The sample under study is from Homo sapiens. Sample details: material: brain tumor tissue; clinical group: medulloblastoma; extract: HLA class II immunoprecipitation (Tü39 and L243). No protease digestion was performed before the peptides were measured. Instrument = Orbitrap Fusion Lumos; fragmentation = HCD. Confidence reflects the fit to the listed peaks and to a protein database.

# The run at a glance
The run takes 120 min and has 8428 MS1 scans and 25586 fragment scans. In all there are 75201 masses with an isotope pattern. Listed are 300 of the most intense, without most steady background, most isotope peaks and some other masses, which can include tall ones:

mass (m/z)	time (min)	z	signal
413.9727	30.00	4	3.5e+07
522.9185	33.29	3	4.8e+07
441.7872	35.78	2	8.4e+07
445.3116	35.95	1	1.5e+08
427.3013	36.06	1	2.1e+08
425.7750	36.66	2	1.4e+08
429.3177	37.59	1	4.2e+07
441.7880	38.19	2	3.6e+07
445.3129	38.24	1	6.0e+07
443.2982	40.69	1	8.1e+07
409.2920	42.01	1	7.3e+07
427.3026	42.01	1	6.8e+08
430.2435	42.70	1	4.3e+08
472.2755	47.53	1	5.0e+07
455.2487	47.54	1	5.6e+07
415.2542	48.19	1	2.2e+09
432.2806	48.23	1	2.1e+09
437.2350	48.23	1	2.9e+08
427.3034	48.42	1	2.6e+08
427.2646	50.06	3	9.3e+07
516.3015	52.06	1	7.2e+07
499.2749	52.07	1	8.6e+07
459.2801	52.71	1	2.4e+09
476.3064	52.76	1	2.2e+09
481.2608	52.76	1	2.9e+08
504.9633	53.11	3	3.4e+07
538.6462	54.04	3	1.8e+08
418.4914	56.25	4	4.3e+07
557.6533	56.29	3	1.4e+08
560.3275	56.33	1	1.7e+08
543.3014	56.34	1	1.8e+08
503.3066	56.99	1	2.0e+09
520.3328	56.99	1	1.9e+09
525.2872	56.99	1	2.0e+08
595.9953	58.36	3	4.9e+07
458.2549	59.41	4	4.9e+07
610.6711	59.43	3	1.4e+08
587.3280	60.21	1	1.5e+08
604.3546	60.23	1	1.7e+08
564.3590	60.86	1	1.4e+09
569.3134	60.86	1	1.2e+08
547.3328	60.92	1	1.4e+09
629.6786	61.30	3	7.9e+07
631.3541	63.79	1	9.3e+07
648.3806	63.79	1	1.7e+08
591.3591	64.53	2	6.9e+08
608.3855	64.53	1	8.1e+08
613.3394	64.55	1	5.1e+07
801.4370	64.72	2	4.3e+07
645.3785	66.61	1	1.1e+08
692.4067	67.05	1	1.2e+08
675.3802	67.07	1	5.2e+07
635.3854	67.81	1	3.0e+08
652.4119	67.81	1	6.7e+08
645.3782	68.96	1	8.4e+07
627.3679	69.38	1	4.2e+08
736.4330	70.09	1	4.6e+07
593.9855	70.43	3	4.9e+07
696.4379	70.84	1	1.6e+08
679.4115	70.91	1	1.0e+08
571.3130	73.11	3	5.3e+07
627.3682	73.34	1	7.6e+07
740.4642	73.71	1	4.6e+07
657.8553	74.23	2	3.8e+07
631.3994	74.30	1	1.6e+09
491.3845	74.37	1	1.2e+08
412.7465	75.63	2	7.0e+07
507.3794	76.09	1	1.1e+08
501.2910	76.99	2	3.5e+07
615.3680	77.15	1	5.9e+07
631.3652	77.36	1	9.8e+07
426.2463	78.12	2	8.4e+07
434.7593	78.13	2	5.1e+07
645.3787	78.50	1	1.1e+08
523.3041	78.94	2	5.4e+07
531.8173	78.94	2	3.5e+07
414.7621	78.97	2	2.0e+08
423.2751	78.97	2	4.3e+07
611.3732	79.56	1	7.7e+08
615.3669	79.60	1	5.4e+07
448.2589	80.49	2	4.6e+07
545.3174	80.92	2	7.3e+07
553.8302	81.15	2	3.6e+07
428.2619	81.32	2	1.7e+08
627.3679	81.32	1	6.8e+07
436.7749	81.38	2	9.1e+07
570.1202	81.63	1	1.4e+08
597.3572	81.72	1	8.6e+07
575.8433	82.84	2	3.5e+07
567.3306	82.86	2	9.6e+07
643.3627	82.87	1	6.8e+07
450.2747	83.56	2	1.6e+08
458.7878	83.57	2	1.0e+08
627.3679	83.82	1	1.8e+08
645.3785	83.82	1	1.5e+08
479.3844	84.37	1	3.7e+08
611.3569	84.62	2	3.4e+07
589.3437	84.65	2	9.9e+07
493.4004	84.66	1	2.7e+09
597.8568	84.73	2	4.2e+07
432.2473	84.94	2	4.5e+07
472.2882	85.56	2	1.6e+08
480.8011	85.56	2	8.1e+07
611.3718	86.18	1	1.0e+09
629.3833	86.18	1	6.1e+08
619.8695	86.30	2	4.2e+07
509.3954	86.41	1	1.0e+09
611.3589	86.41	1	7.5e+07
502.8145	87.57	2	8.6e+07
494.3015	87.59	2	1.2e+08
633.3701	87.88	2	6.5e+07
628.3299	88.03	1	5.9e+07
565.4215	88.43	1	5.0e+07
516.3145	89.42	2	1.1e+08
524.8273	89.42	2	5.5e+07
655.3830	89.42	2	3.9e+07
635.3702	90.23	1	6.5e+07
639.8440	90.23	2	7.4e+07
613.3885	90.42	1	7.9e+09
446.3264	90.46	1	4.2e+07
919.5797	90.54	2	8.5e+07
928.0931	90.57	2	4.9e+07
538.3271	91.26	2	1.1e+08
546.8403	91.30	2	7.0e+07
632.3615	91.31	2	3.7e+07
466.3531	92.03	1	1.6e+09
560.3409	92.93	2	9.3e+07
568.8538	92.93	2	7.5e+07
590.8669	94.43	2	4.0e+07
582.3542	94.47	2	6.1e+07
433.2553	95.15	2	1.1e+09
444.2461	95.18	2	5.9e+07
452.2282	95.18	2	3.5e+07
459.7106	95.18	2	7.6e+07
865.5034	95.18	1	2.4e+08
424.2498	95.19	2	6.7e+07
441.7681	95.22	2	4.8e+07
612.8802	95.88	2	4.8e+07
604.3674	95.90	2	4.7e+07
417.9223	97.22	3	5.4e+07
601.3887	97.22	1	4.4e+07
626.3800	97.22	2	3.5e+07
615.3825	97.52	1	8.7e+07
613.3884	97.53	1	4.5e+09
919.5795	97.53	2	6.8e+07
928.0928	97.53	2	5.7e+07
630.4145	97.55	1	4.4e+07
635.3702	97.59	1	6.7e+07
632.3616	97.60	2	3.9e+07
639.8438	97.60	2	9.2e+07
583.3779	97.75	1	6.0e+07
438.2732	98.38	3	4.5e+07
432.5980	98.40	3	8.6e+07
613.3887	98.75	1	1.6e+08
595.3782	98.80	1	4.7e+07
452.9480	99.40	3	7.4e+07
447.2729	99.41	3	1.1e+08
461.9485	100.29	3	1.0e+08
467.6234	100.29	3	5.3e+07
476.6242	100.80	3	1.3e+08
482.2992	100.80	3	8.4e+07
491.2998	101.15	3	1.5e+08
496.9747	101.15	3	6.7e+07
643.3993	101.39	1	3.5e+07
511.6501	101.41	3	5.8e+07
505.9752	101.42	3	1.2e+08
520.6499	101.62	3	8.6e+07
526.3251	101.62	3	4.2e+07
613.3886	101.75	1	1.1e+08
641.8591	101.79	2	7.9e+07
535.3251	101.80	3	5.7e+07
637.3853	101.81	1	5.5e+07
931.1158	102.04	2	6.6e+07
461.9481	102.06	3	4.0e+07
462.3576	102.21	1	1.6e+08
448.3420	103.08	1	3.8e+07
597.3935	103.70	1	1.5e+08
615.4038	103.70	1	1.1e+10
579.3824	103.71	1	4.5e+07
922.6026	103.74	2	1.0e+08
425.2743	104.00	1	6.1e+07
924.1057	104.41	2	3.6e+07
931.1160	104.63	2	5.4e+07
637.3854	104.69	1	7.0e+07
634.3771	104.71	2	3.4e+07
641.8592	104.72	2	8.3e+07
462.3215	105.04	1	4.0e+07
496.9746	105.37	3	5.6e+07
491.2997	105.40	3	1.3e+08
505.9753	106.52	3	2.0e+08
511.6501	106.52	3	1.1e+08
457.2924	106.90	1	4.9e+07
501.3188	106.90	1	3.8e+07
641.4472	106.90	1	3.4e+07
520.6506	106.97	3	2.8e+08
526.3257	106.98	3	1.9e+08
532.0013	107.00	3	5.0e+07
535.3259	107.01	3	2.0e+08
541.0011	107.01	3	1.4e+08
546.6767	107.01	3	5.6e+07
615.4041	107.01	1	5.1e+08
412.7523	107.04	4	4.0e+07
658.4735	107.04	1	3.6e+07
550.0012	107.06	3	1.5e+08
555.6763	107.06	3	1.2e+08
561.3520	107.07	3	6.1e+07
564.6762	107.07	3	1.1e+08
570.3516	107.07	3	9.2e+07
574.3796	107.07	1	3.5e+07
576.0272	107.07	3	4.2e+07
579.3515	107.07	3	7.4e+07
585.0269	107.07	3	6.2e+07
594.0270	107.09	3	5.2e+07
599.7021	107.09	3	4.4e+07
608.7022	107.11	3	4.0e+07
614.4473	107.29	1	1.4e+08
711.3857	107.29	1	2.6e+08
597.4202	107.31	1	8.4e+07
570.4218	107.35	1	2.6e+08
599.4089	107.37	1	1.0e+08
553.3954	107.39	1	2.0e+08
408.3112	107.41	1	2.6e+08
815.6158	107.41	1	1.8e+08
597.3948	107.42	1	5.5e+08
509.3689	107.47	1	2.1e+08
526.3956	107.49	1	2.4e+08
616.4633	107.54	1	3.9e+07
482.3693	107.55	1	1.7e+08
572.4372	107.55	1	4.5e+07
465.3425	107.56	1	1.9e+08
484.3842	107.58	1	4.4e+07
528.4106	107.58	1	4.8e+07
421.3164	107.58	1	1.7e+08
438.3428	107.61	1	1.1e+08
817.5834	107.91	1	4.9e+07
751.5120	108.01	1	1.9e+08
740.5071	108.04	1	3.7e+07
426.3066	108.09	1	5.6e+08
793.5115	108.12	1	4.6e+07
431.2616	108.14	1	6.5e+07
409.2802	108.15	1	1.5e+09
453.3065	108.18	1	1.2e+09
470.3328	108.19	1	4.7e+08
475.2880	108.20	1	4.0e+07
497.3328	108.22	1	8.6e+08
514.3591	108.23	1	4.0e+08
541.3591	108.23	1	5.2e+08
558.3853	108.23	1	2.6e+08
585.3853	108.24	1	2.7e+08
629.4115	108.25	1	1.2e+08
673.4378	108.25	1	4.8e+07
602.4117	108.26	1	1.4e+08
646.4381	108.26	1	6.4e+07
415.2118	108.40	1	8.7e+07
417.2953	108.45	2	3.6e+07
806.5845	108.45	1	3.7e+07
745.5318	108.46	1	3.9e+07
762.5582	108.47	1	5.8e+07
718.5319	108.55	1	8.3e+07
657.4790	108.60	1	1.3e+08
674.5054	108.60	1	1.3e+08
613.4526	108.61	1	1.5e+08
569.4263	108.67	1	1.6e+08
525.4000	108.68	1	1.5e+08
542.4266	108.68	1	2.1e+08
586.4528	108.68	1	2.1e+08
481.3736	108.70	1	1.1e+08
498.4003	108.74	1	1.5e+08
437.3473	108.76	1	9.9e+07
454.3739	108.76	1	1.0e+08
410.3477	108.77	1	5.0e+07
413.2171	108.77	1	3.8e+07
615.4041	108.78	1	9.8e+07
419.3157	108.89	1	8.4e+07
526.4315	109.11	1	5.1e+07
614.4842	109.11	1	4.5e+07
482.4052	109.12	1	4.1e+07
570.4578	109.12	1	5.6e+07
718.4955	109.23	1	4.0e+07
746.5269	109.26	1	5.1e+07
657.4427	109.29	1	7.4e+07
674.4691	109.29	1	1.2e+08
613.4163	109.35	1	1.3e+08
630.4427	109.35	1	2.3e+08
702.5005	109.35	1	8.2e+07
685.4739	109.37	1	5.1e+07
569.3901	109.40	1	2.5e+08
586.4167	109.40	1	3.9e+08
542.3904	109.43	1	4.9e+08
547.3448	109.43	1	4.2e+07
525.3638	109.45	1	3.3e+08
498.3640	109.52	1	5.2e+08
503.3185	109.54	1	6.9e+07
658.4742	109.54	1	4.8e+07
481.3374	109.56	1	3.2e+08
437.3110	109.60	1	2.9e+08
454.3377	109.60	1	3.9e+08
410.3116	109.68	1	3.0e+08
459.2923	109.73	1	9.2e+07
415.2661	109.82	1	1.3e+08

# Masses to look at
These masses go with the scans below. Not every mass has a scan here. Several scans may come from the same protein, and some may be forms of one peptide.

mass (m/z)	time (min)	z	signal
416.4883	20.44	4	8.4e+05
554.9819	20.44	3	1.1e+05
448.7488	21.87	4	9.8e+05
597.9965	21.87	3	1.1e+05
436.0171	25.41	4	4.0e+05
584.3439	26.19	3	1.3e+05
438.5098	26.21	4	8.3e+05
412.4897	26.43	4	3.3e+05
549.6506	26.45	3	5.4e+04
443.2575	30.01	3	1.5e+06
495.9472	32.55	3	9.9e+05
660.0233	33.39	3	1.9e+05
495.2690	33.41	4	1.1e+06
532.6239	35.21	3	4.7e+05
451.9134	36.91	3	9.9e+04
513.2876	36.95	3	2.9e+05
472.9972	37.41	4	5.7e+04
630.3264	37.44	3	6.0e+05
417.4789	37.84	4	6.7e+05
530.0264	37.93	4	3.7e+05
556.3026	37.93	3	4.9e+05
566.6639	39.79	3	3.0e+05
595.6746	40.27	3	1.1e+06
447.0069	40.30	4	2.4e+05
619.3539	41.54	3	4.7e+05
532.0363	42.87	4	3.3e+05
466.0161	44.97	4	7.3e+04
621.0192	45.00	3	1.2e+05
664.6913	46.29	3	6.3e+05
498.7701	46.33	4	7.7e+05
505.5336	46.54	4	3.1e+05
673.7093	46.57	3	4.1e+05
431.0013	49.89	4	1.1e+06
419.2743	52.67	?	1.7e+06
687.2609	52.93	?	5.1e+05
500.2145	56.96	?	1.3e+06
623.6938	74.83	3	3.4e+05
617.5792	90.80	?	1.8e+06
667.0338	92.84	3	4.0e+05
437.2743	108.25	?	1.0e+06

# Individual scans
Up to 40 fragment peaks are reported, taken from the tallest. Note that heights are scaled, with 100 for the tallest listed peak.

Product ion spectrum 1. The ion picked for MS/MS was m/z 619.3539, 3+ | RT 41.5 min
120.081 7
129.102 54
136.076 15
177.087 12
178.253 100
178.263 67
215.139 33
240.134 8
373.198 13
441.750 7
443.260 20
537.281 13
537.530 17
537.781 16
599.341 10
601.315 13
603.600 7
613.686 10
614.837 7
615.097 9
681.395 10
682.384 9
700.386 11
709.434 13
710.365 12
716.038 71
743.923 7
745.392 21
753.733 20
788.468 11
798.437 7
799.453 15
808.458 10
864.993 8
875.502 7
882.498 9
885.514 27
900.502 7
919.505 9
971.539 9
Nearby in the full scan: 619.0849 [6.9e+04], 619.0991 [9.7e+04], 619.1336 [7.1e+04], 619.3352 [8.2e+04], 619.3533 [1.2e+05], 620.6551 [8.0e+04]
Peptide call: KELLDTVTAPQKNLKSA [good]
Assignments: y2 177.087, b2-18 240.134, b8-18^2 441.750, y8^2 443.260, b5 599.341, b6 700.386, int PQKNLK 709.434, y7 788.468, b7 799.453, b8-18 882.498, y8 885.514, b8 900.502, b9 971.539

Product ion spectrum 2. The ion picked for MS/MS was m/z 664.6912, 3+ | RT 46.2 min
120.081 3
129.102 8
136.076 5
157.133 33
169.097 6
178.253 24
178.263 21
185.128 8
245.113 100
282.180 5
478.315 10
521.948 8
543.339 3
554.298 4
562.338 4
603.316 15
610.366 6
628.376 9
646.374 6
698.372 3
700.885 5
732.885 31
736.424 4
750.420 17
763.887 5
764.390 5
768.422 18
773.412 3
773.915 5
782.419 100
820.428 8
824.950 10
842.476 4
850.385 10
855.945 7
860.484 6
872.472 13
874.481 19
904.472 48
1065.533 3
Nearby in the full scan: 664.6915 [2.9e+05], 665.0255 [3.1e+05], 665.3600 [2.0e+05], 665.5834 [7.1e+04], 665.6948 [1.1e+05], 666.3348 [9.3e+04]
Peptide call: ALPALVM[Oxidation]SKGHRIEEVPE [good]
Assignments: a2 157.133, int PA 169.097, b2 185.128, y2 245.113, b3 282.180, y16^3 603.316, y13^2 763.887, y13^2 13C 764.390, y14^2 820.428, b15^2 824.950, y15^2 855.945, y16-64^2 872.472, b16^2 874.481, y16^2 904.472, y9 1065.533

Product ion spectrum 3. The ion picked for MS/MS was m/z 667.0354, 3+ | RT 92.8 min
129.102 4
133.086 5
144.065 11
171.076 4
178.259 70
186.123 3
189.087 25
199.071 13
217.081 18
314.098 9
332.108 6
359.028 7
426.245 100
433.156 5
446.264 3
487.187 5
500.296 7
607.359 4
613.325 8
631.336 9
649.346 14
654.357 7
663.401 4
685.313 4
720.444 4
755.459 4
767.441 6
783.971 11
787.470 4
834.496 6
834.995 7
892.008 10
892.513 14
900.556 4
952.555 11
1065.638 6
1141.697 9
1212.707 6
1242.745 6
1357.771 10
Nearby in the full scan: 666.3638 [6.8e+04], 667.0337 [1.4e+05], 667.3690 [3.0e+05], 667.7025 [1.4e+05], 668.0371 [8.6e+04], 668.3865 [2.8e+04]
Peptide call: DTDTGALLFIGKILDPRGP [firm]
Assignments: int GK 186.123, a2 189.087, b2-18 199.071, b2 217.081, b3-18 314.098, b3 332.108, y4 426.245, b4 433.156, y6 654.357, y12^2 663.401, y14^2 755.459, y7 767.441, y15^2 783.971, y16^2 834.496, y16^2 13C 834.995, y17^2 892.008, y17^2 13C 892.513, y9 952.555, y10 1065.638, y11 1212.707

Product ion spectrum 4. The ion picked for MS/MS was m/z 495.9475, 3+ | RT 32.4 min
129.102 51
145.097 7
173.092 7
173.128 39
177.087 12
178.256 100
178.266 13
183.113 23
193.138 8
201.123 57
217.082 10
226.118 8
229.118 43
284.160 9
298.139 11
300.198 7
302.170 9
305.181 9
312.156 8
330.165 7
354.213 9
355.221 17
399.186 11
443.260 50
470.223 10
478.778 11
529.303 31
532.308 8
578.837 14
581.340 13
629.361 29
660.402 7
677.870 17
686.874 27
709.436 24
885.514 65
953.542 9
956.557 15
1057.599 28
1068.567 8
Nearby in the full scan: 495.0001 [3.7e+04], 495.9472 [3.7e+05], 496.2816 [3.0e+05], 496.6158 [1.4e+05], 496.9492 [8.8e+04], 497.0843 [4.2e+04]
Relative to scan 1, this peptide measures about 370.22 Da lighter. The peaks in common include scan 1's y2, y8 and y8^2. Shifted by that mass: scan 1's b5 to 229.118 (b2 here), b6 to 330.165 (b3 here).
Peptide call: LDTVTAPQKNLKSA [firm]
Assignments: int TA-28 145.097, int TA 173.092, y2 177.087, a2 201.123, int DT 217.082, int PQ 226.118, b2 229.118, a3 302.170, y3 305.181, b3-18 312.156, b3 330.165, int PQK 354.213, y8^2 443.260, y9^2 478.778, y10^2 529.303, y5 532.308, y11^2 578.837, int PQKNL 581.340, y12^2 629.361, y6 660.402, y13-18^2 677.870, y13^2 686.874, int PQKNLK 709.436, y8 885.514, y9 956.557, y10 1057.599, b10 1068.567

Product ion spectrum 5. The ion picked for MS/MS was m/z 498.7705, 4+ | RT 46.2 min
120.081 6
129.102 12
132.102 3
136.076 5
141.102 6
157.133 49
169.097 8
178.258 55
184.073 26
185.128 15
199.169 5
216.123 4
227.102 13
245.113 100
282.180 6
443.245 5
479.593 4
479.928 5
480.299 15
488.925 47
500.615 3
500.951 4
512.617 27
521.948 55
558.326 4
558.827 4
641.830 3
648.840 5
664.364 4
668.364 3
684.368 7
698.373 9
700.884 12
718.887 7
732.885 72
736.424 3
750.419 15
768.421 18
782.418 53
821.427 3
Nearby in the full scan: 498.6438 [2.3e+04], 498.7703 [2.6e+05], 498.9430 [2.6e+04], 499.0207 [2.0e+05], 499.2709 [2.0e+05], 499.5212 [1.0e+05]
Same neutral mass as scan 2, at another charge and at about the same time. The peaks in common include scan 2's b2, b3 and y2.
Peptide call: ALPALVM[Oxidation]SKGHRIEEVPE [tentative]
Assignments: a2 157.133, b2 185.128, y2-18 227.102, y2 245.113, b3 282.180

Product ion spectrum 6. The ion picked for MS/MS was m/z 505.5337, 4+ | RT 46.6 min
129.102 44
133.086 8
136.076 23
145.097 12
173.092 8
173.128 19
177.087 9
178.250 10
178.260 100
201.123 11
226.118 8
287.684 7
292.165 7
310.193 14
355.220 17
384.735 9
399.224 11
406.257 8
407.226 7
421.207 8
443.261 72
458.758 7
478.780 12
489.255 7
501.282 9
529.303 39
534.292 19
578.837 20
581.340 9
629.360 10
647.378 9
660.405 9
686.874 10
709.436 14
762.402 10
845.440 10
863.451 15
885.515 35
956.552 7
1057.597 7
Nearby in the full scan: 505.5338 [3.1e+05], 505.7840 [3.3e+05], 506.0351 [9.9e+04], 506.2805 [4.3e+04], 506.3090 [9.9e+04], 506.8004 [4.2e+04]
Relative to scan 1, this peptide measures about 163.07 Da heavier. The peaks in common include that scan's y2, y8 and y8^2. Moved by the same mass: scan 1's b5 to 762.402 (b6 here), b6 to 863.451 (b7 here).
Peptide call: YKELLDTVTAPQKNLKSA [firm]
Assignments: Imm-Y 136.076, int TA-28 145.097, int TA 173.092, y2 177.087, y4-17^2 201.123, int PQ 226.118, b2 292.165, b3 421.207, y8^2 443.261, y9^2 478.780, y10^2 529.303, b4 534.292, y11^2 578.837, int PQKNL 581.340, y12^2 629.360, b5 647.378, y6 660.405, y13^2 686.874, int PQKNLK 709.436, b6 762.402, b7-18 845.440, b7 863.451, y8 885.515, y9 956.552, y10 1057.597

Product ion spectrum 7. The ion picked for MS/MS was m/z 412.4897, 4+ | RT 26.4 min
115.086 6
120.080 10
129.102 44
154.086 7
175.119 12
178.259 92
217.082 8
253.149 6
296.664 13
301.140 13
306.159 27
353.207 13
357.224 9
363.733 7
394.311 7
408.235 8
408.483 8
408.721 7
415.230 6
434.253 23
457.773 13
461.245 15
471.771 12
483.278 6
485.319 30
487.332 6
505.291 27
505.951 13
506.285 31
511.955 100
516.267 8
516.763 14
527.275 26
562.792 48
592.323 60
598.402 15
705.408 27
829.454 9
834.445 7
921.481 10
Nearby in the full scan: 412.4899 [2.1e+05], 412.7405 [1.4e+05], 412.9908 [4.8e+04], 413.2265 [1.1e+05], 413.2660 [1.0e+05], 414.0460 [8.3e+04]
Peptide call: ISRIKQSELSAKMR [firm]
Assignments: y1 175.119, int SE 217.082, y4^2 253.149, y5^2 296.664, y2 306.159, y6^2 353.207, b3 357.224, b6^2 363.733, precursor-17^4 408.235, precursor-17^4 13C 408.483, y7-18^2 408.721, y3 434.253, y8^2 461.245, b8^2 471.771, int SRIK 485.319, y4 505.291, y13^3 511.955, y9-18^2 516.267, y9-17^2 516.763, y5 592.323, b5 598.402, y6 705.408, y7 834.445, y8 921.481

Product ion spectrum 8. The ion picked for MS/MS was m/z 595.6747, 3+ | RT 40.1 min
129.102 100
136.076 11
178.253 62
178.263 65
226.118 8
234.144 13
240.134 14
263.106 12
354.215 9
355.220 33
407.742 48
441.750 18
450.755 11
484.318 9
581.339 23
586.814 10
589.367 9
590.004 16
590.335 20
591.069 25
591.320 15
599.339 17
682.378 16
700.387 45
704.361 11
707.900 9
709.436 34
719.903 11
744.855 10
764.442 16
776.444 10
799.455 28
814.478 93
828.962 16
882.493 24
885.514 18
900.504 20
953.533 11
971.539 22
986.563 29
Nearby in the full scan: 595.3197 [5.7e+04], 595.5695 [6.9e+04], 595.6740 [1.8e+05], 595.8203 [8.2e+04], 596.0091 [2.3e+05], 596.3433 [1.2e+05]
Relative to scan 1, the neutral mass is about 71.04 Da lighter. Shared peaks include that scan's b5, b6, b7, b8 and b9. Moved by the same mass, divided by the ion's charge: that scan's y8 to 814.478 (y7 here), y8^2 to 407.742 (y7^2 here).
Peptide call: KELLDTVTAPQKNLKS [firm]
Assignments: int PQ 226.118, y2 234.144, b2-18 240.134, int PQK 354.215, y7^2 407.742, b8-18^2 441.750, b8^2 450.755, b4 484.318, int PQKNL 581.339, y5 589.367, precursor-17^3 590.004, precursor-17^3 13C 590.335, b5 599.339, b6-18 682.378, b6 700.387, y13^2 707.900, int PQKNLK 709.436, b13^2 719.903, y14^2 764.442, b14^2 776.444, b7 799.455, y7 814.478, y15^2 828.962, b8-18 882.493, y8 885.514, b8 900.504, b9-18 953.533, b9 971.539, y9 986.563

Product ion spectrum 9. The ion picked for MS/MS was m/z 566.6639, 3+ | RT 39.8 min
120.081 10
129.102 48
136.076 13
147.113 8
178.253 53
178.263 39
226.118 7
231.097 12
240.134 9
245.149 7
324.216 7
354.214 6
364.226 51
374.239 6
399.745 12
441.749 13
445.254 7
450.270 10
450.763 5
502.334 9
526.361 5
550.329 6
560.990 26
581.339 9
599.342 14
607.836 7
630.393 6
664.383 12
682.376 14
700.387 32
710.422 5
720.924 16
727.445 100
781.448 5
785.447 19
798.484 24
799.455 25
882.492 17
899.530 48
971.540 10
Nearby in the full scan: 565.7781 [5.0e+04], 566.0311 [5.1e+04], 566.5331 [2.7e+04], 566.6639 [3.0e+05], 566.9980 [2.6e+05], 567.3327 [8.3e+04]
Relative to scan 8, this peptide measures about 87.03 Da lighter. Shared peaks include scan 8's b5, b6, b7 and b9. Shifted by that mass, divided by the ion's charge: scan 8's y2 to 147.113 (y1 here), y5 to 502.334 (y4 here), y7 to 727.445 (y6 here), y7^2 to 364.226 (y6^2 here), y8 to 798.484 (y7 here).
Peptide call: KELLDTVTAPQKNLK [firm]
Assignments: y1-18 129.102, y1 147.113, int PQ 226.118, b2-18 240.134, int PQK 354.214, y6^2 364.226, y3 374.239, y7^2 399.745, b8-18^2 441.749, y8^2 450.270, y4 502.334, y10^2 550.329, precursor-17^3 560.990, int PQKNL 581.339, b5 599.342, y11^2 607.836, y5 630.393, y12^2 664.383, b6-18 682.376, b6 700.387, y6-17 710.422, y13^2 720.924, y6 727.445, b7-18 781.448, y14^2 785.447, y7 798.484, b7 799.455, b8-18 882.492, y8 899.530, b9 971.540

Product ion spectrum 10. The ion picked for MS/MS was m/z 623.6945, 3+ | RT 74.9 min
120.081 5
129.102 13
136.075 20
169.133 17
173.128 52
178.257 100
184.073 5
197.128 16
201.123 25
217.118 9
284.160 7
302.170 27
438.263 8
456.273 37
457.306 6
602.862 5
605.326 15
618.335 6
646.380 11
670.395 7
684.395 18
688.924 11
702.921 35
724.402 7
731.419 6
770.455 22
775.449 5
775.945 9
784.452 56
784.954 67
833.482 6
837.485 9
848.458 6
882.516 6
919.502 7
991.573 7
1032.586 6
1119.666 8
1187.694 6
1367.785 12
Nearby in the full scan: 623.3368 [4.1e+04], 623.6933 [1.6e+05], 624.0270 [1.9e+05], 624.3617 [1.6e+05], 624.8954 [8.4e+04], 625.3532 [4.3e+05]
Peptide call: TVTFKFILANRLYPVS [firm]
Assignments: Imm-F 120.081, Imm-Y 136.075, int PV-28 169.133, a2 173.128, int PV 197.128, b2 201.123, b3-18 284.160, b3 302.170, b11^2 646.380, b12^2 702.921, b6 724.402, b13-18^2 775.449, b13-17^2 775.945, b13^2 784.452, b13^2 13C 784.954, b7 837.485, y7 848.458, b15^2 882.516, y8 919.502, y9 1032.586

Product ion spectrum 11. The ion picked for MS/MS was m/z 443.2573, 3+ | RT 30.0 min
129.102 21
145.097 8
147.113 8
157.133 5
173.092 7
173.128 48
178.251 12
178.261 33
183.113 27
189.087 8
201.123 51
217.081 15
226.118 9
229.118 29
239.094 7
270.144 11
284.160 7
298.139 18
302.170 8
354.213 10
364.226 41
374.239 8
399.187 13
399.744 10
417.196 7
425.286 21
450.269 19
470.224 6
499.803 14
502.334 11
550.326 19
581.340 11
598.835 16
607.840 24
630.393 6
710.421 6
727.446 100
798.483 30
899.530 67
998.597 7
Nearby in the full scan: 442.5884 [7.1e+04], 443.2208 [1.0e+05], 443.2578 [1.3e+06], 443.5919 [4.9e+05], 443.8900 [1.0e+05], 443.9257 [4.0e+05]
Against scan 4, this peptide measures about 158.07 Da lighter. Shared peaks include that scan's b2. Moved by the same mass, divided by the ion's charge: that scan's y3 to 147.113 (y1 here), y5 to 374.239 (y3 here), y6 to 502.334 (y4 here), y8 to 727.446 (y6 here), y8^2 to 364.226 (y6^2 here).
Peptide call: LDTVTAPQKNLK [firm]
Assignments: y1-18 129.102, int TA-28 145.097, y1 147.113, int TA 173.092, int DT-28 189.087, a2 201.123, int DT 217.081, int PQ 226.118, b2 229.118, int TAP 270.144, a3 302.170, int PQK 354.213, y6^2 364.226, y3 374.239, y7^2 399.744, int DTVT 417.196, y8^2 450.269, y9^2 499.803, y4 502.334, y10^2 550.326, int PQKNL 581.340, y11-18^2 598.835, y11^2 607.840, y5 630.393, y6-17 710.421, y6 727.446, y7 798.483, y8 899.530, y9 998.597

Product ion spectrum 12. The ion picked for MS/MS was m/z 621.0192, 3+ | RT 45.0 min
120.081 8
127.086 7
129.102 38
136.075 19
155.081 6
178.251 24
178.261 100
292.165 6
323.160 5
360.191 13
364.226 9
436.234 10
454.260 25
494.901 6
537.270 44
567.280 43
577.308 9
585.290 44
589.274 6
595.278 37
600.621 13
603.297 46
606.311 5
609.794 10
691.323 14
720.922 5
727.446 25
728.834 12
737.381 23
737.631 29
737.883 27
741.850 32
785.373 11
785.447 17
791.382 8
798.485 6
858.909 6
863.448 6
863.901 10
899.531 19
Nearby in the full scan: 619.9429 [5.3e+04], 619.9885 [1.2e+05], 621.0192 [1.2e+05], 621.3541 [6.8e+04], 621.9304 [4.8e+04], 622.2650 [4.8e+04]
Relative to scan 6, this peptide measures about 158.07 Da lighter. The peaks in common include scan 6's b2 and b7. Moved by the same mass, divided by the ion's charge: that scan's y8 to 727.446 (y6 here), y8^2 to 364.226 (y6^2 here), y9 to 798.485 (y7 here), y10 to 899.531 (y8 here).
Peptide call: YKELLDTVTAPQKNLK [good]
Assignments: y1-18 129.102, Imm-Y 136.075, b2 292.165, y6^2 364.226, y13^2 720.922, y6 727.446, y14^2 785.447, y7 798.485, b7 863.448, y8 899.531

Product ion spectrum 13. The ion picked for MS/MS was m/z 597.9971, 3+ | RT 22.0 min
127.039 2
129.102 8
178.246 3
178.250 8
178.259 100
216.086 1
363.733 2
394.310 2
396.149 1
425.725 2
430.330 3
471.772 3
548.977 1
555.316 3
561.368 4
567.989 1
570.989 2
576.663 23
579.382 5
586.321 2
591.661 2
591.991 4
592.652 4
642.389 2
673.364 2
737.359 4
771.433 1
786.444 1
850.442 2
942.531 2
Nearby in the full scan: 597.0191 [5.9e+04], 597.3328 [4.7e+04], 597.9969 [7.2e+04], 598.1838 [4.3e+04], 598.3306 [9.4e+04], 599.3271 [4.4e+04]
Against scan 7, this peptide measures about 145.04 Da heavier. Shared peaks include scan 7's b6^2 and b8^2. Shifted by that mass, divided by the ion's charge: scan 7's y5 to 737.359 (y6 here), y6 to 850.442 (y7 here), y6^2 to 425.725 (y7^2 here).
Peptide call: ISRIKQSELSAKM[Oxidation]RE [tentative]
Assignments: b6^2 363.733, y7^2 425.725, b8^2 471.772, precursor-64^3 576.663, precursor-18^3 591.991, y6-64 673.364, y6 737.359, y7-64 786.444, y7 850.442, b8 942.531

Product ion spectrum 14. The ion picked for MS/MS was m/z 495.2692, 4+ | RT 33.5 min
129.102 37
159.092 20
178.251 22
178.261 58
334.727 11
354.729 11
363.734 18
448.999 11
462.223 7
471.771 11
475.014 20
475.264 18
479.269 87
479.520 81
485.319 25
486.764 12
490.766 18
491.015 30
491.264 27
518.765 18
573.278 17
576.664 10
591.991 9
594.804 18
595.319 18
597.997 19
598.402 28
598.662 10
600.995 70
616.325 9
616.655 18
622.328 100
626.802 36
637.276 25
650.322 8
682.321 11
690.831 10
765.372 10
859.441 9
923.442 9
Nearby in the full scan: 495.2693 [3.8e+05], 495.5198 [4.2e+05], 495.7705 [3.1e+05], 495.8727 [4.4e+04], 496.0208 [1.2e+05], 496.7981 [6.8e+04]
Compared with scan 7, the neutral mass is about 331.12 Da heavier. Recurring here: scan 7's b5, b6^2 and b8^2. Moved by the same mass, divided by the ion's charge: scan 7's y2 to 637.276 (y4 here), y3 to 765.372 (y5 here), y5 to 923.442 (y7 here), y5^2 to 462.223 (y7^2 here), y6^2 to 518.765 (y8^2 here).
Peptide call: ISRIKQSELSAKM[Oxidation]REW [firm]
Assignments: Imm-W 159.092, b6-18^2 354.729, b6^2 363.734, y7^2 462.223, b8^2 471.771, precursor-64^4 479.269, precursor-64^4 13C 479.520, int SRIK 485.319, y8-64^2 486.764, precursor-18^4 490.766, precursor-17^4 491.015, precursor-17^4 13C 491.264, y8^2 518.765, y4-64 573.278, b15^3 591.991, y10-64^2 594.804, b5 598.402, y15^3 622.328, y10^2 626.802, y4 637.276, y11-17^2 682.321, y11^2 690.831, y5 765.372, y7-64 859.441, y7 923.442

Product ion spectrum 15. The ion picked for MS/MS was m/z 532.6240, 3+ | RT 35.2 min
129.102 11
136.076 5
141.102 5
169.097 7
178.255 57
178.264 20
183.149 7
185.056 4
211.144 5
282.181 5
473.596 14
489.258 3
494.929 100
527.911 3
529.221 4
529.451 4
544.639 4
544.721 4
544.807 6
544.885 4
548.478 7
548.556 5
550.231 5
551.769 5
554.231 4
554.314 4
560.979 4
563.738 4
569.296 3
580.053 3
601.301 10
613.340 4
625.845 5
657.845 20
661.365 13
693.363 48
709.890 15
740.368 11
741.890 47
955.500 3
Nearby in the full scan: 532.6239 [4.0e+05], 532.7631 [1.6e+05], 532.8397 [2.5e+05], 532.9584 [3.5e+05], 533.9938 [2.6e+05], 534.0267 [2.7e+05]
Peptide call: LPALVM[Oxidation]SKGHRIEE [firm]
Assignments: a2 183.149, b2 211.144, b3 282.181, y13^3 494.929, y9^2 551.769, y10^2 601.301, y11-64^2 625.845, y11^2 657.845, y12-64^2 661.365, y12^2 693.363, y13-64^2 709.890, y6 740.368, y13^2 741.890, y8 955.500

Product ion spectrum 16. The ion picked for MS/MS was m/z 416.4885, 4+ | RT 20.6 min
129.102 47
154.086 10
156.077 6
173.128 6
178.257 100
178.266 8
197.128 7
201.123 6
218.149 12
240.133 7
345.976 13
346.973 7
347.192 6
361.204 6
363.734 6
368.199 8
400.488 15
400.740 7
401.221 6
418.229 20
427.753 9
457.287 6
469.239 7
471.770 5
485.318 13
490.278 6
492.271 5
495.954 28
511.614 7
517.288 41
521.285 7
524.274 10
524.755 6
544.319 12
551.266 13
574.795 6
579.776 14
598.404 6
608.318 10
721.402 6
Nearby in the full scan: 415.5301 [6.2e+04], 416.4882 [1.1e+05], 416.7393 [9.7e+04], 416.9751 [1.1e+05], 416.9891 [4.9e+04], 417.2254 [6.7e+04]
Compared with scan 7, the neutral mass is about 16.00 Da heavier. Shared peaks include scan 7's b5, b6^2 and b8^2. Moved by the same mass, divided by the ion's charge: scan 7's y4 to 521.285, y5 to 608.318, y6 to 721.402, y6^2 to 361.204, y8^2 to 469.239.
Peptide call: ISRIKQSELSAKM[Oxidation]R [firm]
Assignments: a2 173.128, b2 201.123, y6^2 361.204, b6^2 363.734, precursor-64^4 400.488, precursor-64^4 13C 400.740, y4-64 457.287, y8^2 469.239, b8^2 471.770, int SRIK 485.318, y13^3 517.288, y4 521.285, y9-17^2 524.755, y5-64 544.319, b5 598.404, y5 608.318, y6 721.402

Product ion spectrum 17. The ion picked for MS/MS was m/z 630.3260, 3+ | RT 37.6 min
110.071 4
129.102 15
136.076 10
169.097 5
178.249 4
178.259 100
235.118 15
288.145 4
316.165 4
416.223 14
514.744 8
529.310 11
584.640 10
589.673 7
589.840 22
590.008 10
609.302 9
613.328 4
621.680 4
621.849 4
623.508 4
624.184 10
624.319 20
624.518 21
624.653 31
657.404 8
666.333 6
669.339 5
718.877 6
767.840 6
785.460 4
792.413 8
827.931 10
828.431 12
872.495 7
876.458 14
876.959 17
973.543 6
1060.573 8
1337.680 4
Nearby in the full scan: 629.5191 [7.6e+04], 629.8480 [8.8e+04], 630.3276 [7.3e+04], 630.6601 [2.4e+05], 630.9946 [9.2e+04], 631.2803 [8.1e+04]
Peptide call: HPAFVNYSTSQKISRPG [firm]
Assignments: Imm-H 110.071, Imm-Y 136.076, int PA 169.097, b2 235.118, b3-18 288.145, int PAF 316.165, y4 416.223, y5 529.310, y16^3 584.640, precursor-18^3 624.319, precursor-17^3 624.653, y6 657.404, b6 666.333, y12^2 669.339, y13^2 718.877, y7 785.460, y14^2 792.413, y15^2 827.931, y15^2 13C 828.431, y8 872.495, y16^2 876.458, y16^2 13C 876.959, y9 973.543, y10 1060.573, y12 1337.680

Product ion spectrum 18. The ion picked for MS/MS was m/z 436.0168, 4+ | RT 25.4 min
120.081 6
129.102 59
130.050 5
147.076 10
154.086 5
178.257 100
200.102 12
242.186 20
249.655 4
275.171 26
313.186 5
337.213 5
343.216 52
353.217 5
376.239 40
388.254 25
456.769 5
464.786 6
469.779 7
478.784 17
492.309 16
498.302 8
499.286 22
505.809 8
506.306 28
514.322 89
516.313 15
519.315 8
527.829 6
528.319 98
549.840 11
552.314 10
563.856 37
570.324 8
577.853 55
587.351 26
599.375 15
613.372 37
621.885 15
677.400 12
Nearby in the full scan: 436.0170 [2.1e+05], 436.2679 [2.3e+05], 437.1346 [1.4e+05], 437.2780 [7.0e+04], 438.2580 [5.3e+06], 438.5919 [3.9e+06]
Peptide call: ALREKRTTVVAQLKQ [firm]
Assignments: y1-17 130.050, y1 147.076, y2 275.171, int AQL 313.186, y3 388.254, b8-18^2 469.779, b8^2 478.784, y4-18 498.302, y4-17 499.286, y4 516.313, b9-18^2 519.315, b9^2 528.319, y5-17 570.324, b10^2 577.853, y5 587.351, b11^2 613.372, b12^2 677.400

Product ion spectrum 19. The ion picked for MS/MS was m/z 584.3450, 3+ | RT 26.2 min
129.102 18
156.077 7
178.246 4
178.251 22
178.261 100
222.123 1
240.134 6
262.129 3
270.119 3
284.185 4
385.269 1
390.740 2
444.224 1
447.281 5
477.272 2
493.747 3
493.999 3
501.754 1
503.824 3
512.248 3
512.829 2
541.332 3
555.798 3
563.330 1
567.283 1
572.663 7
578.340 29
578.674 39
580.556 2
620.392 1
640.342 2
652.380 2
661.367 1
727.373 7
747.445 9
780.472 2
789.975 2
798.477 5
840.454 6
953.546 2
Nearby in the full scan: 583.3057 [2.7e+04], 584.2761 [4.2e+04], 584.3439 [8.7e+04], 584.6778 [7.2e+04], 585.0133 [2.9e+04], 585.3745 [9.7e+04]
Peptide call: EKGKNIKIISKIENH [firm]
Assignments: y1 156.077, b2-18 240.134, y2 270.119, b7-18^2 390.740, b8-18^2 447.281, y8^2 477.272, b9-18^2 503.824, y4 512.248, b9^2 512.829, y14^3 541.332, precursor-18^3 578.340, precursor-17^3 578.674, b11^2 620.392, y5 640.342, b6-18 652.380, y6 727.373, y13^2 747.445, b7-18 780.472, b14-17^2 789.975, b7 798.477, y7 840.454, y8 953.546

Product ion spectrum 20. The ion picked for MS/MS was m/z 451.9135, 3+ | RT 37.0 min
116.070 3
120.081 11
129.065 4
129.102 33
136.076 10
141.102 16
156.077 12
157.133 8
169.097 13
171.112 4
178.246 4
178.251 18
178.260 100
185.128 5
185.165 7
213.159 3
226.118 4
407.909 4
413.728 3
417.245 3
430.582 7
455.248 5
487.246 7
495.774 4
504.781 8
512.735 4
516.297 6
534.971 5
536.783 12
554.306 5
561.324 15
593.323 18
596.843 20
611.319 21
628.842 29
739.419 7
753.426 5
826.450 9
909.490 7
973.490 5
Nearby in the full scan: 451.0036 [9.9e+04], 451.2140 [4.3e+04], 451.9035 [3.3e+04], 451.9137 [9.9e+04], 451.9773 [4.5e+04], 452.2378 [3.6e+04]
Peptide call: PALVM[Oxidation]SKGHRIE [firm]
Assignments: a2 141.102, b2 169.097, y7^2 413.728, y3 417.245, precursor-64^3 430.582, y8-64^2 455.248, y8^2 487.246, y9-64^2 504.781, y9^2 536.783, y4 554.306, y10-64^2 561.324, y10^2 593.323, y11-64^2 596.843, y5 611.319, y11^2 628.842, y6 739.419, y7 826.450, y8-64 909.490, y8 973.490

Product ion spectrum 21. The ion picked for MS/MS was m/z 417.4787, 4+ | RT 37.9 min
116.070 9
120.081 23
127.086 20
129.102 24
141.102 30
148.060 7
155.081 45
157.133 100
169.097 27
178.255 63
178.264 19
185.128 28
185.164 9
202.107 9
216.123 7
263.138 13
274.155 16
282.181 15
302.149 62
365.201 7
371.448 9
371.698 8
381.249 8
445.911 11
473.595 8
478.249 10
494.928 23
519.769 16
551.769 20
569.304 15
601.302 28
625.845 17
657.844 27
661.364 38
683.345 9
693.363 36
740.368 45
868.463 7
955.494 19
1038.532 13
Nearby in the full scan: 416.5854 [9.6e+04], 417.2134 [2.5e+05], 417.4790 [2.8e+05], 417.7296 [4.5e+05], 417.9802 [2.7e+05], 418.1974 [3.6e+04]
Against scan 15, the neutral mass is about 71.04 Da heavier. Recurring here: that scan's y6, y8, y9^2, y10^2, y11^2, y12^2 and y13^3. Moved by the same mass: scan 15's b2 to 282.181 (b3 here).
Peptide call: ALPALVM[Oxidation]SKGHRIEE [firm]
Assignments: int PA-28 141.102, y1 148.060, a2 157.133, int PA 169.097, b2 185.128, b3 282.181, y13^4 371.448, y13^4 13C 371.698, int PALV 381.249, y8^2 478.249, y13^3 494.928, y9-64^2 519.769, y9^2 551.769, y10-64^2 569.304, y10^2 601.302, y11-64^2 625.845, y11^2 657.844, y12-64^2 661.364, y5 683.345, y12^2 693.363, y6 740.368, y7 868.463, y8 955.494, y9-64 1038.532

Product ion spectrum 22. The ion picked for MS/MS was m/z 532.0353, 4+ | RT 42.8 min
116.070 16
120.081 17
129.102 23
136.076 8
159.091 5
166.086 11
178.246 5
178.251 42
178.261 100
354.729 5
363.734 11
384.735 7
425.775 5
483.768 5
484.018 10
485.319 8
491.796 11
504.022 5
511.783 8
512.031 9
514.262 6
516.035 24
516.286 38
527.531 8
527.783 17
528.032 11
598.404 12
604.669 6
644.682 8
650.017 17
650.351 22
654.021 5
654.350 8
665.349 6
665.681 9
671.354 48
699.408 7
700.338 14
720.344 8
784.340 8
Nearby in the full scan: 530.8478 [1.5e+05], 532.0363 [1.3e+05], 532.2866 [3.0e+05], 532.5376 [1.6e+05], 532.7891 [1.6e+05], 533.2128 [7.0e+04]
Relative to scan 14, the neutral mass is about 147.06 Da heavier. The peaks in common include scan 14's b5 and b6^2. Moved by the same mass, divided by the ion's charge: scan 14's y4 to 784.340 (y5 here), y10^2 to 700.338 (y11^2 here), y15^3 to 671.354 (y16^3 here).
Peptide call: ISRIKQSELSAKM[Oxidation]REWF [good]
Assignments: Imm-F 120.081, Imm-W 159.091, y1 166.086, b6-18^2 354.729, b6^2 363.734, int SRIK 485.319, precursor-64^4 516.035, precursor-64^4 13C 516.286, precursor-18^4 527.531, precursor-17^4 527.783, precursor-17^4 13C 528.032, b5 598.404, b16^3 654.021, b16^3 13C 654.350, y16^3 671.354, y11^2 700.338, y5-64 720.344, y5 784.340

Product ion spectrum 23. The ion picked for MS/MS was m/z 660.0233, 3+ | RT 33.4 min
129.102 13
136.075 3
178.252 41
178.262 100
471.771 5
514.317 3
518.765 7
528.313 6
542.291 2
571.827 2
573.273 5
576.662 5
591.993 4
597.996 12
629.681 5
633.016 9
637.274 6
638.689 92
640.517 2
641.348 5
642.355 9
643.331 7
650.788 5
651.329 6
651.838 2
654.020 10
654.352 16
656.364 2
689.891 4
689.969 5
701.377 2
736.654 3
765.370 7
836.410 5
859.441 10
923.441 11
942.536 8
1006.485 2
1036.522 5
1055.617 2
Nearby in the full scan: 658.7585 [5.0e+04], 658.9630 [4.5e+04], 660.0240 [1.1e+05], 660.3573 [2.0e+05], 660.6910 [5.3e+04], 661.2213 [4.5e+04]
Same neutral mass as scan 14, in a different charge state and at about the same time. Shared peaks include that scan's b8^2, y4, y5, y7 and y8^2.
Peptide call: ISRIKQSELSAKM[Oxidation]REW [good]
Assignments: b8^2 471.771, y8^2 518.765, b9^2 528.313, b10^2 571.827, y4-64 573.273, y4 637.274, precursor-64^3 638.689, precursor-18^3 654.020, precursor-17^3 654.352, y5 765.370, y6 836.410, y7-64 859.441, y7 923.441, b8 942.536, y8 1036.522, b9 1055.617

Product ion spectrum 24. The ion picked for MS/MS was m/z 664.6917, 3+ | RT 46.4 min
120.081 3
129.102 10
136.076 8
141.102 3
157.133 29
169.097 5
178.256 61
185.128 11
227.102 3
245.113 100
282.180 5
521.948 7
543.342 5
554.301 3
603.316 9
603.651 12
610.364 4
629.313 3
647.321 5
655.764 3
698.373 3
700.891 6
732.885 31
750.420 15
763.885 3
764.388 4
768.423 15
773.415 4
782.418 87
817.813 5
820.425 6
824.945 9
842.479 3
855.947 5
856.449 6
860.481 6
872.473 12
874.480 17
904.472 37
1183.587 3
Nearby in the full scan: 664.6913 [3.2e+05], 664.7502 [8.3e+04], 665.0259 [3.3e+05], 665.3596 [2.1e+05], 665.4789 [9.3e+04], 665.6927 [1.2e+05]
Same precursor as scan 2 and at about the same time. Shared peaks include scan 2's b15^2, b16^2, y2, y13^2, y14^2, y15^2, y16^2 and y16^3.
Peptide call: ALPALVM[Oxidation]SKGHRIEEVPE [good]
Assignments: a2 157.133, b2 185.128, y2-18 227.102, y2 245.113, b3 282.180, y16^3 603.316, y16^3 13C 603.651, y13^2 763.885, y13^2 13C 764.388, y14^2 820.425, b15^2 824.945, y15^2 855.947, y15^2 13C 856.449, y16-64^2 872.473, b16^2 874.480, y16^2 904.472

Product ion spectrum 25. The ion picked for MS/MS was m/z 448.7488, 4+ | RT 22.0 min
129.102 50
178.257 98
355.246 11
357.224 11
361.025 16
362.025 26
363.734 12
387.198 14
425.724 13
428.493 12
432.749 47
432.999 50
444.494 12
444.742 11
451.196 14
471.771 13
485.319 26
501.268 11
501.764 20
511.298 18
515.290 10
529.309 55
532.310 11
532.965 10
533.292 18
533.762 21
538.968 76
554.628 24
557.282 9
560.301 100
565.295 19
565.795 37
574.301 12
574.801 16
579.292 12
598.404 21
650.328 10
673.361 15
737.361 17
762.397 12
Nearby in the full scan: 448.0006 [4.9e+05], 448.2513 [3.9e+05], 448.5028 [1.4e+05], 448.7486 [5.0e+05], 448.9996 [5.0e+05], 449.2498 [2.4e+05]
Relative to scan 16, the neutral mass is about 129.04 Da heavier. Recurring here: that scan's b5, b6^2 and b8^2. Shifted by that mass, divided by the ion's charge: scan 16's y4 to 650.328 (y5 here), y5 to 737.361 (y6 here), y6^2 to 425.724 (y7^2 here), y8^2 to 533.762 (y9^2 here), y13^3 to 560.301 (y14^3 here).
Peptide call: ISRIKQSELSAKM[Oxidation]RE [firm]
Assignments: b3 357.224, b6^2 363.734, y3-64 387.198, y7^2 425.724, precursor-64^4 432.749, precursor-64^4 13C 432.999, precursor-17^4 444.494, precursor-17^4 13C 444.742, y3 451.196, b8^2 471.771, int SRIK 485.319, y9-64^2 501.764, y4-64 515.290, y9^2 533.762, y14^3 560.301, y4 579.292, b5 598.404, y5 650.328, y6-64 673.361, y6 737.361
Probable second peptide in the scan: RVVSSIEQKTEGAEKK (4+, m/z 448.00): b3 355.246, b5 529.309, y5 532.310, y7 762.397

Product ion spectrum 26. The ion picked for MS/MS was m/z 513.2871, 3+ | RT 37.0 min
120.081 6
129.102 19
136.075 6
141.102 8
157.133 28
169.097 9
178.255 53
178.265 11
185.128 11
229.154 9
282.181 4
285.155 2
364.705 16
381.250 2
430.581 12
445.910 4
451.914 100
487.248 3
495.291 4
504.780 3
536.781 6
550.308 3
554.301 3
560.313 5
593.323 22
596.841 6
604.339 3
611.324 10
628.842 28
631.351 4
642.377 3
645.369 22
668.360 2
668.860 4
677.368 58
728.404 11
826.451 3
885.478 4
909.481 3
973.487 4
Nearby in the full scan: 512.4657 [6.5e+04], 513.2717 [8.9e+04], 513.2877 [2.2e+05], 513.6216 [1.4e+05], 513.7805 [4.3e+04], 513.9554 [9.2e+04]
Compared with scan 21, the neutral mass is about 129.05 Da lighter. Shared peaks include scan 21's b2 and b3. Shifted by that mass, divided by the ion's charge: that scan's y5 to 554.301 (y4 here), y6 to 611.324 (y5 here), y8 to 826.451 (y7 here), y9^2 to 487.248 (y8^2 here), y10^2 to 536.781 (y9^2 here).
Peptide call: ALPALVM[Oxidation]SKGHRIE [firm]
Assignments: a2 157.133, b2 185.128, b3 282.181, int PALV 381.250, y12^3 451.914, y8^2 487.248, y9-64^2 504.780, y9^2 536.781, y4 554.301, y10^2 593.323, y11-64^2 596.841, y5 611.324, y11^2 628.842, y12-64^2 645.369, y12-18^2 668.360, y12-17^2 668.860, y12^2 677.368, y7 826.451, y8 973.487

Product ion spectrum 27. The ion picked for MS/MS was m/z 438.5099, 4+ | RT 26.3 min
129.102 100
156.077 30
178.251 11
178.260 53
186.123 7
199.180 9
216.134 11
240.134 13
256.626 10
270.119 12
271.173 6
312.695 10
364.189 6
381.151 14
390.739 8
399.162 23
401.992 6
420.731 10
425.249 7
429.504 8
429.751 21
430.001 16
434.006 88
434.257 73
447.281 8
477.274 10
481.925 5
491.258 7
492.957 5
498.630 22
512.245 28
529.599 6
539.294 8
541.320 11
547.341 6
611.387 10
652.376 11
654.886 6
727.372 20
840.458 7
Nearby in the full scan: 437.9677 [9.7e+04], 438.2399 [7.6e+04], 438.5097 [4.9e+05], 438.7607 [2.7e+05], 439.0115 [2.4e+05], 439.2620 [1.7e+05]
The same neutral mass as scan 19, in a different charge state and at about the same time. Recurring here: scan 19's y1, y2, y4, y6, y7 and y8^2.
Peptide call: EKGKNIKIISKIENH [firm]
Assignments: y1 156.077, int KG 186.123, int SK 216.134, b2-18 240.134, y4^2 256.626, y2 270.119, y6^2 364.189, y3-18 381.151, b7-18^2 390.739, y3 399.162, y7^2 420.731, b4-18 425.249, precursor-18^4 434.006, precursor-17^4 434.257, b8-18^2 447.281, y8^2 477.274, y13^3 498.630, y4 512.245, b5-18 539.294, y9^2 541.320, b10-18^2 547.341, b11-18^2 611.387, b6-18 652.376, y11^2 654.886, y6 727.372, y7 840.458

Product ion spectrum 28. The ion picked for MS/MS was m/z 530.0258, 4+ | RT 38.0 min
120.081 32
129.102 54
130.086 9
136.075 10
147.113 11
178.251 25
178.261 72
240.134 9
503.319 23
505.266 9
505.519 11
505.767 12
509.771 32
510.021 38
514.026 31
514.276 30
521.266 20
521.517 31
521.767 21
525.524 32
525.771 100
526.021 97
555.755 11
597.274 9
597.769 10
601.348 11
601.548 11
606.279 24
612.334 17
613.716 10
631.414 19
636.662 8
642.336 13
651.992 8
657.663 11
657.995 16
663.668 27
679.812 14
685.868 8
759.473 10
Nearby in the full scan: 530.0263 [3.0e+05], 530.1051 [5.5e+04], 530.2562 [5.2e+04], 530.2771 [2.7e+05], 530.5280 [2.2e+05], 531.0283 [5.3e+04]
Peptide call: KM[Oxidation]REWFSETFQKVKEK [firm]
Assignments: Imm-F 120.081, y1-18 129.102, y1-17 130.086, y1 147.113, y4 503.319, precursor-64^4 514.026, precursor-64^4 13C 514.276, precursor-18^4 525.524, precursor-17^4 525.771, precursor-17^4 13C 526.021, b8^2 555.755, b9-18^2 597.274, b9-17^2 597.769, b9^2 606.279, y10^2 612.334, y5 631.414, b15^3 657.663, b15^3 13C 657.995, y15^3 663.668, b10^2 679.812, y11^2 685.868, y6 759.473

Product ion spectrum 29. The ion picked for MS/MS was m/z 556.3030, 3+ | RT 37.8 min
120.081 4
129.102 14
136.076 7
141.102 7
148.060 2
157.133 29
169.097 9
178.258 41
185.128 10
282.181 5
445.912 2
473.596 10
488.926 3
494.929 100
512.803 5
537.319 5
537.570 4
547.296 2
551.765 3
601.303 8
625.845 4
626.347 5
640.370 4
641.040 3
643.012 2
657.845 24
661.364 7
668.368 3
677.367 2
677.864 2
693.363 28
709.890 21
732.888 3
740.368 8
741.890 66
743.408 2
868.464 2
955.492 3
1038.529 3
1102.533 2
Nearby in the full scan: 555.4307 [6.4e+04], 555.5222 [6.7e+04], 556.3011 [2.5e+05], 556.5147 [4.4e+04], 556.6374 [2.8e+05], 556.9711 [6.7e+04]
The same neutral mass as scan 21, in a different charge state and at about the same time. Recurring here: that scan's y6, y7, y8, y9^2, y10^2, y11^2, y12^2 and y13^3.
Peptide call: ALPALVM[Oxidation]SKGHRIEE [firm]
Assignments: int PA-28 141.102, y1 148.060, a2 157.133, int PA 169.097, b2 185.128, b3 282.181, y13^3 494.929, y9^2 551.765, y10^2 601.303, y11-64^2 625.845, y11-64^2 13C 626.347, y11^2 657.845, y12-64^2 661.364, y12^2 693.363, y13-64^2 709.890, y13-18^2 732.888, y6 740.368, y13^2 741.890, y7 868.464, y8 955.492, y9-64 1038.529, y9 1102.533

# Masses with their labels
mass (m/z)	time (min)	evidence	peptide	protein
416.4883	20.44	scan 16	ISRIKQSELSAKM[Oxidation]R	APOC1
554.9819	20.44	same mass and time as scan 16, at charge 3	ISRIKQSELSAKM[Oxidation]R	APOC1
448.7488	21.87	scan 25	ISRIKQSELSAKM[Oxidation]RE	APOC1
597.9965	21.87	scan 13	ISRIKQSELSAKM[Oxidation]RE (uncertain)	APOC1, if the peptide is right
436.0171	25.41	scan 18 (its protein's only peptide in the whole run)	ALREKRTTVVAQLKQ	EIF3E (rests on one peptide)
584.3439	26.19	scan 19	EKGKNIKIISKIENH	PKM
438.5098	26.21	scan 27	EKGKNIKIISKIENH	PKM
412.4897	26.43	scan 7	ISRIKQSELSAKMR	APOC1
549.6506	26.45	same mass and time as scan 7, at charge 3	ISRIKQSELSAKMR	APOC1
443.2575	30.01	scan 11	LDTVTAPQKNLK	SERPINF1
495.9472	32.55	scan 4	LDTVTAPQKNLKSA	SERPINF1
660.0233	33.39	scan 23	ISRIKQSELSAKM[Oxidation]REW	APOC1
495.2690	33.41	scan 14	ISRIKQSELSAKM[Oxidation]REW	APOC1
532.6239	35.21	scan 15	LPALVM[Oxidation]SKGHRIEE	RPL4
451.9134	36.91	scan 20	PALVM[Oxidation]SKGHRIE	RPL4
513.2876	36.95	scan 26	ALPALVM[Oxidation]SKGHRIE	RPL4
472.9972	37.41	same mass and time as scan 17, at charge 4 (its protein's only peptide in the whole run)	HPAFVNYSTSQKISRPG	HNRNPL (rests on one peptide)
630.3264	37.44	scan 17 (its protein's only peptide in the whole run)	HPAFVNYSTSQKISRPG	HNRNPL (rests on one peptide)
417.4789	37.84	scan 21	ALPALVM[Oxidation]SKGHRIEE	RPL4
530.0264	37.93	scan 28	KM[Oxidation]REWFSETFQKVKEK	APOC1
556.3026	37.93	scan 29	ALPALVM[Oxidation]SKGHRIEE	RPL4
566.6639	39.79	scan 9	KELLDTVTAPQKNLK	SERPINF1
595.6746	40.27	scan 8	KELLDTVTAPQKNLKS	SERPINF1
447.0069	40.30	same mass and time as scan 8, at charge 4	KELLDTVTAPQKNLKS	SERPINF1
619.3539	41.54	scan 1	KELLDTVTAPQKNLKSA	SERPINF1
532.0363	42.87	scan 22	ISRIKQSELSAKM[Oxidation]REWF	APOC1
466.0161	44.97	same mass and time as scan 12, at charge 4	YKELLDTVTAPQKNLK	SERPINF1
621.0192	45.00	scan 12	YKELLDTVTAPQKNLK	SERPINF1
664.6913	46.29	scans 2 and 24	ALPALVM[Oxidation]SKGHRIEEVPE	RPL4
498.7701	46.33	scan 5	ALPALVM[Oxidation]SKGHRIEEVPE (uncertain)	RPL4, if the peptide is right
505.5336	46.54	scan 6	YKELLDTVTAPQKNLKSA	SERPINF1
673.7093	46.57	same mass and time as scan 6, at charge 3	YKELLDTVTAPQKNLKSA	SERPINF1
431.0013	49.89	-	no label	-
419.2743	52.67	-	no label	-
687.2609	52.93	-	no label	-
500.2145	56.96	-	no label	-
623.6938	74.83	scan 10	TVTFKFILANRLYPVS	ATP6AP1
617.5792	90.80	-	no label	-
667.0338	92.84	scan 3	DTDTGALLFIGKILDPRGP	SERPINF1
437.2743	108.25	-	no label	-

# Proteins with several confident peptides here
- Scans 1, 3, 4, 6, 8, 9, 11 and 12: 8 peptides of Pigment epithelium-derived factor (SERPINF1, P36955). These scans cover residues 122-139 and 400-418 of its 418 residues.
- Scans 2, 15, 20, 21, 24, 26 and 29: 5 peptides of Large ribosomal subunit protein uL4 (RPL4, P36578). These scans cover residues 132-149 of its 427 residues. Scan 5 may belong here too.
- Scans 7, 14, 16, 22, 23, 25 and 28: 5 peptides of Apolipoprotein C-I (APOC1, P02654). These scans cover residues 52-78 of its 83 residues. Scan 13 may belong here too.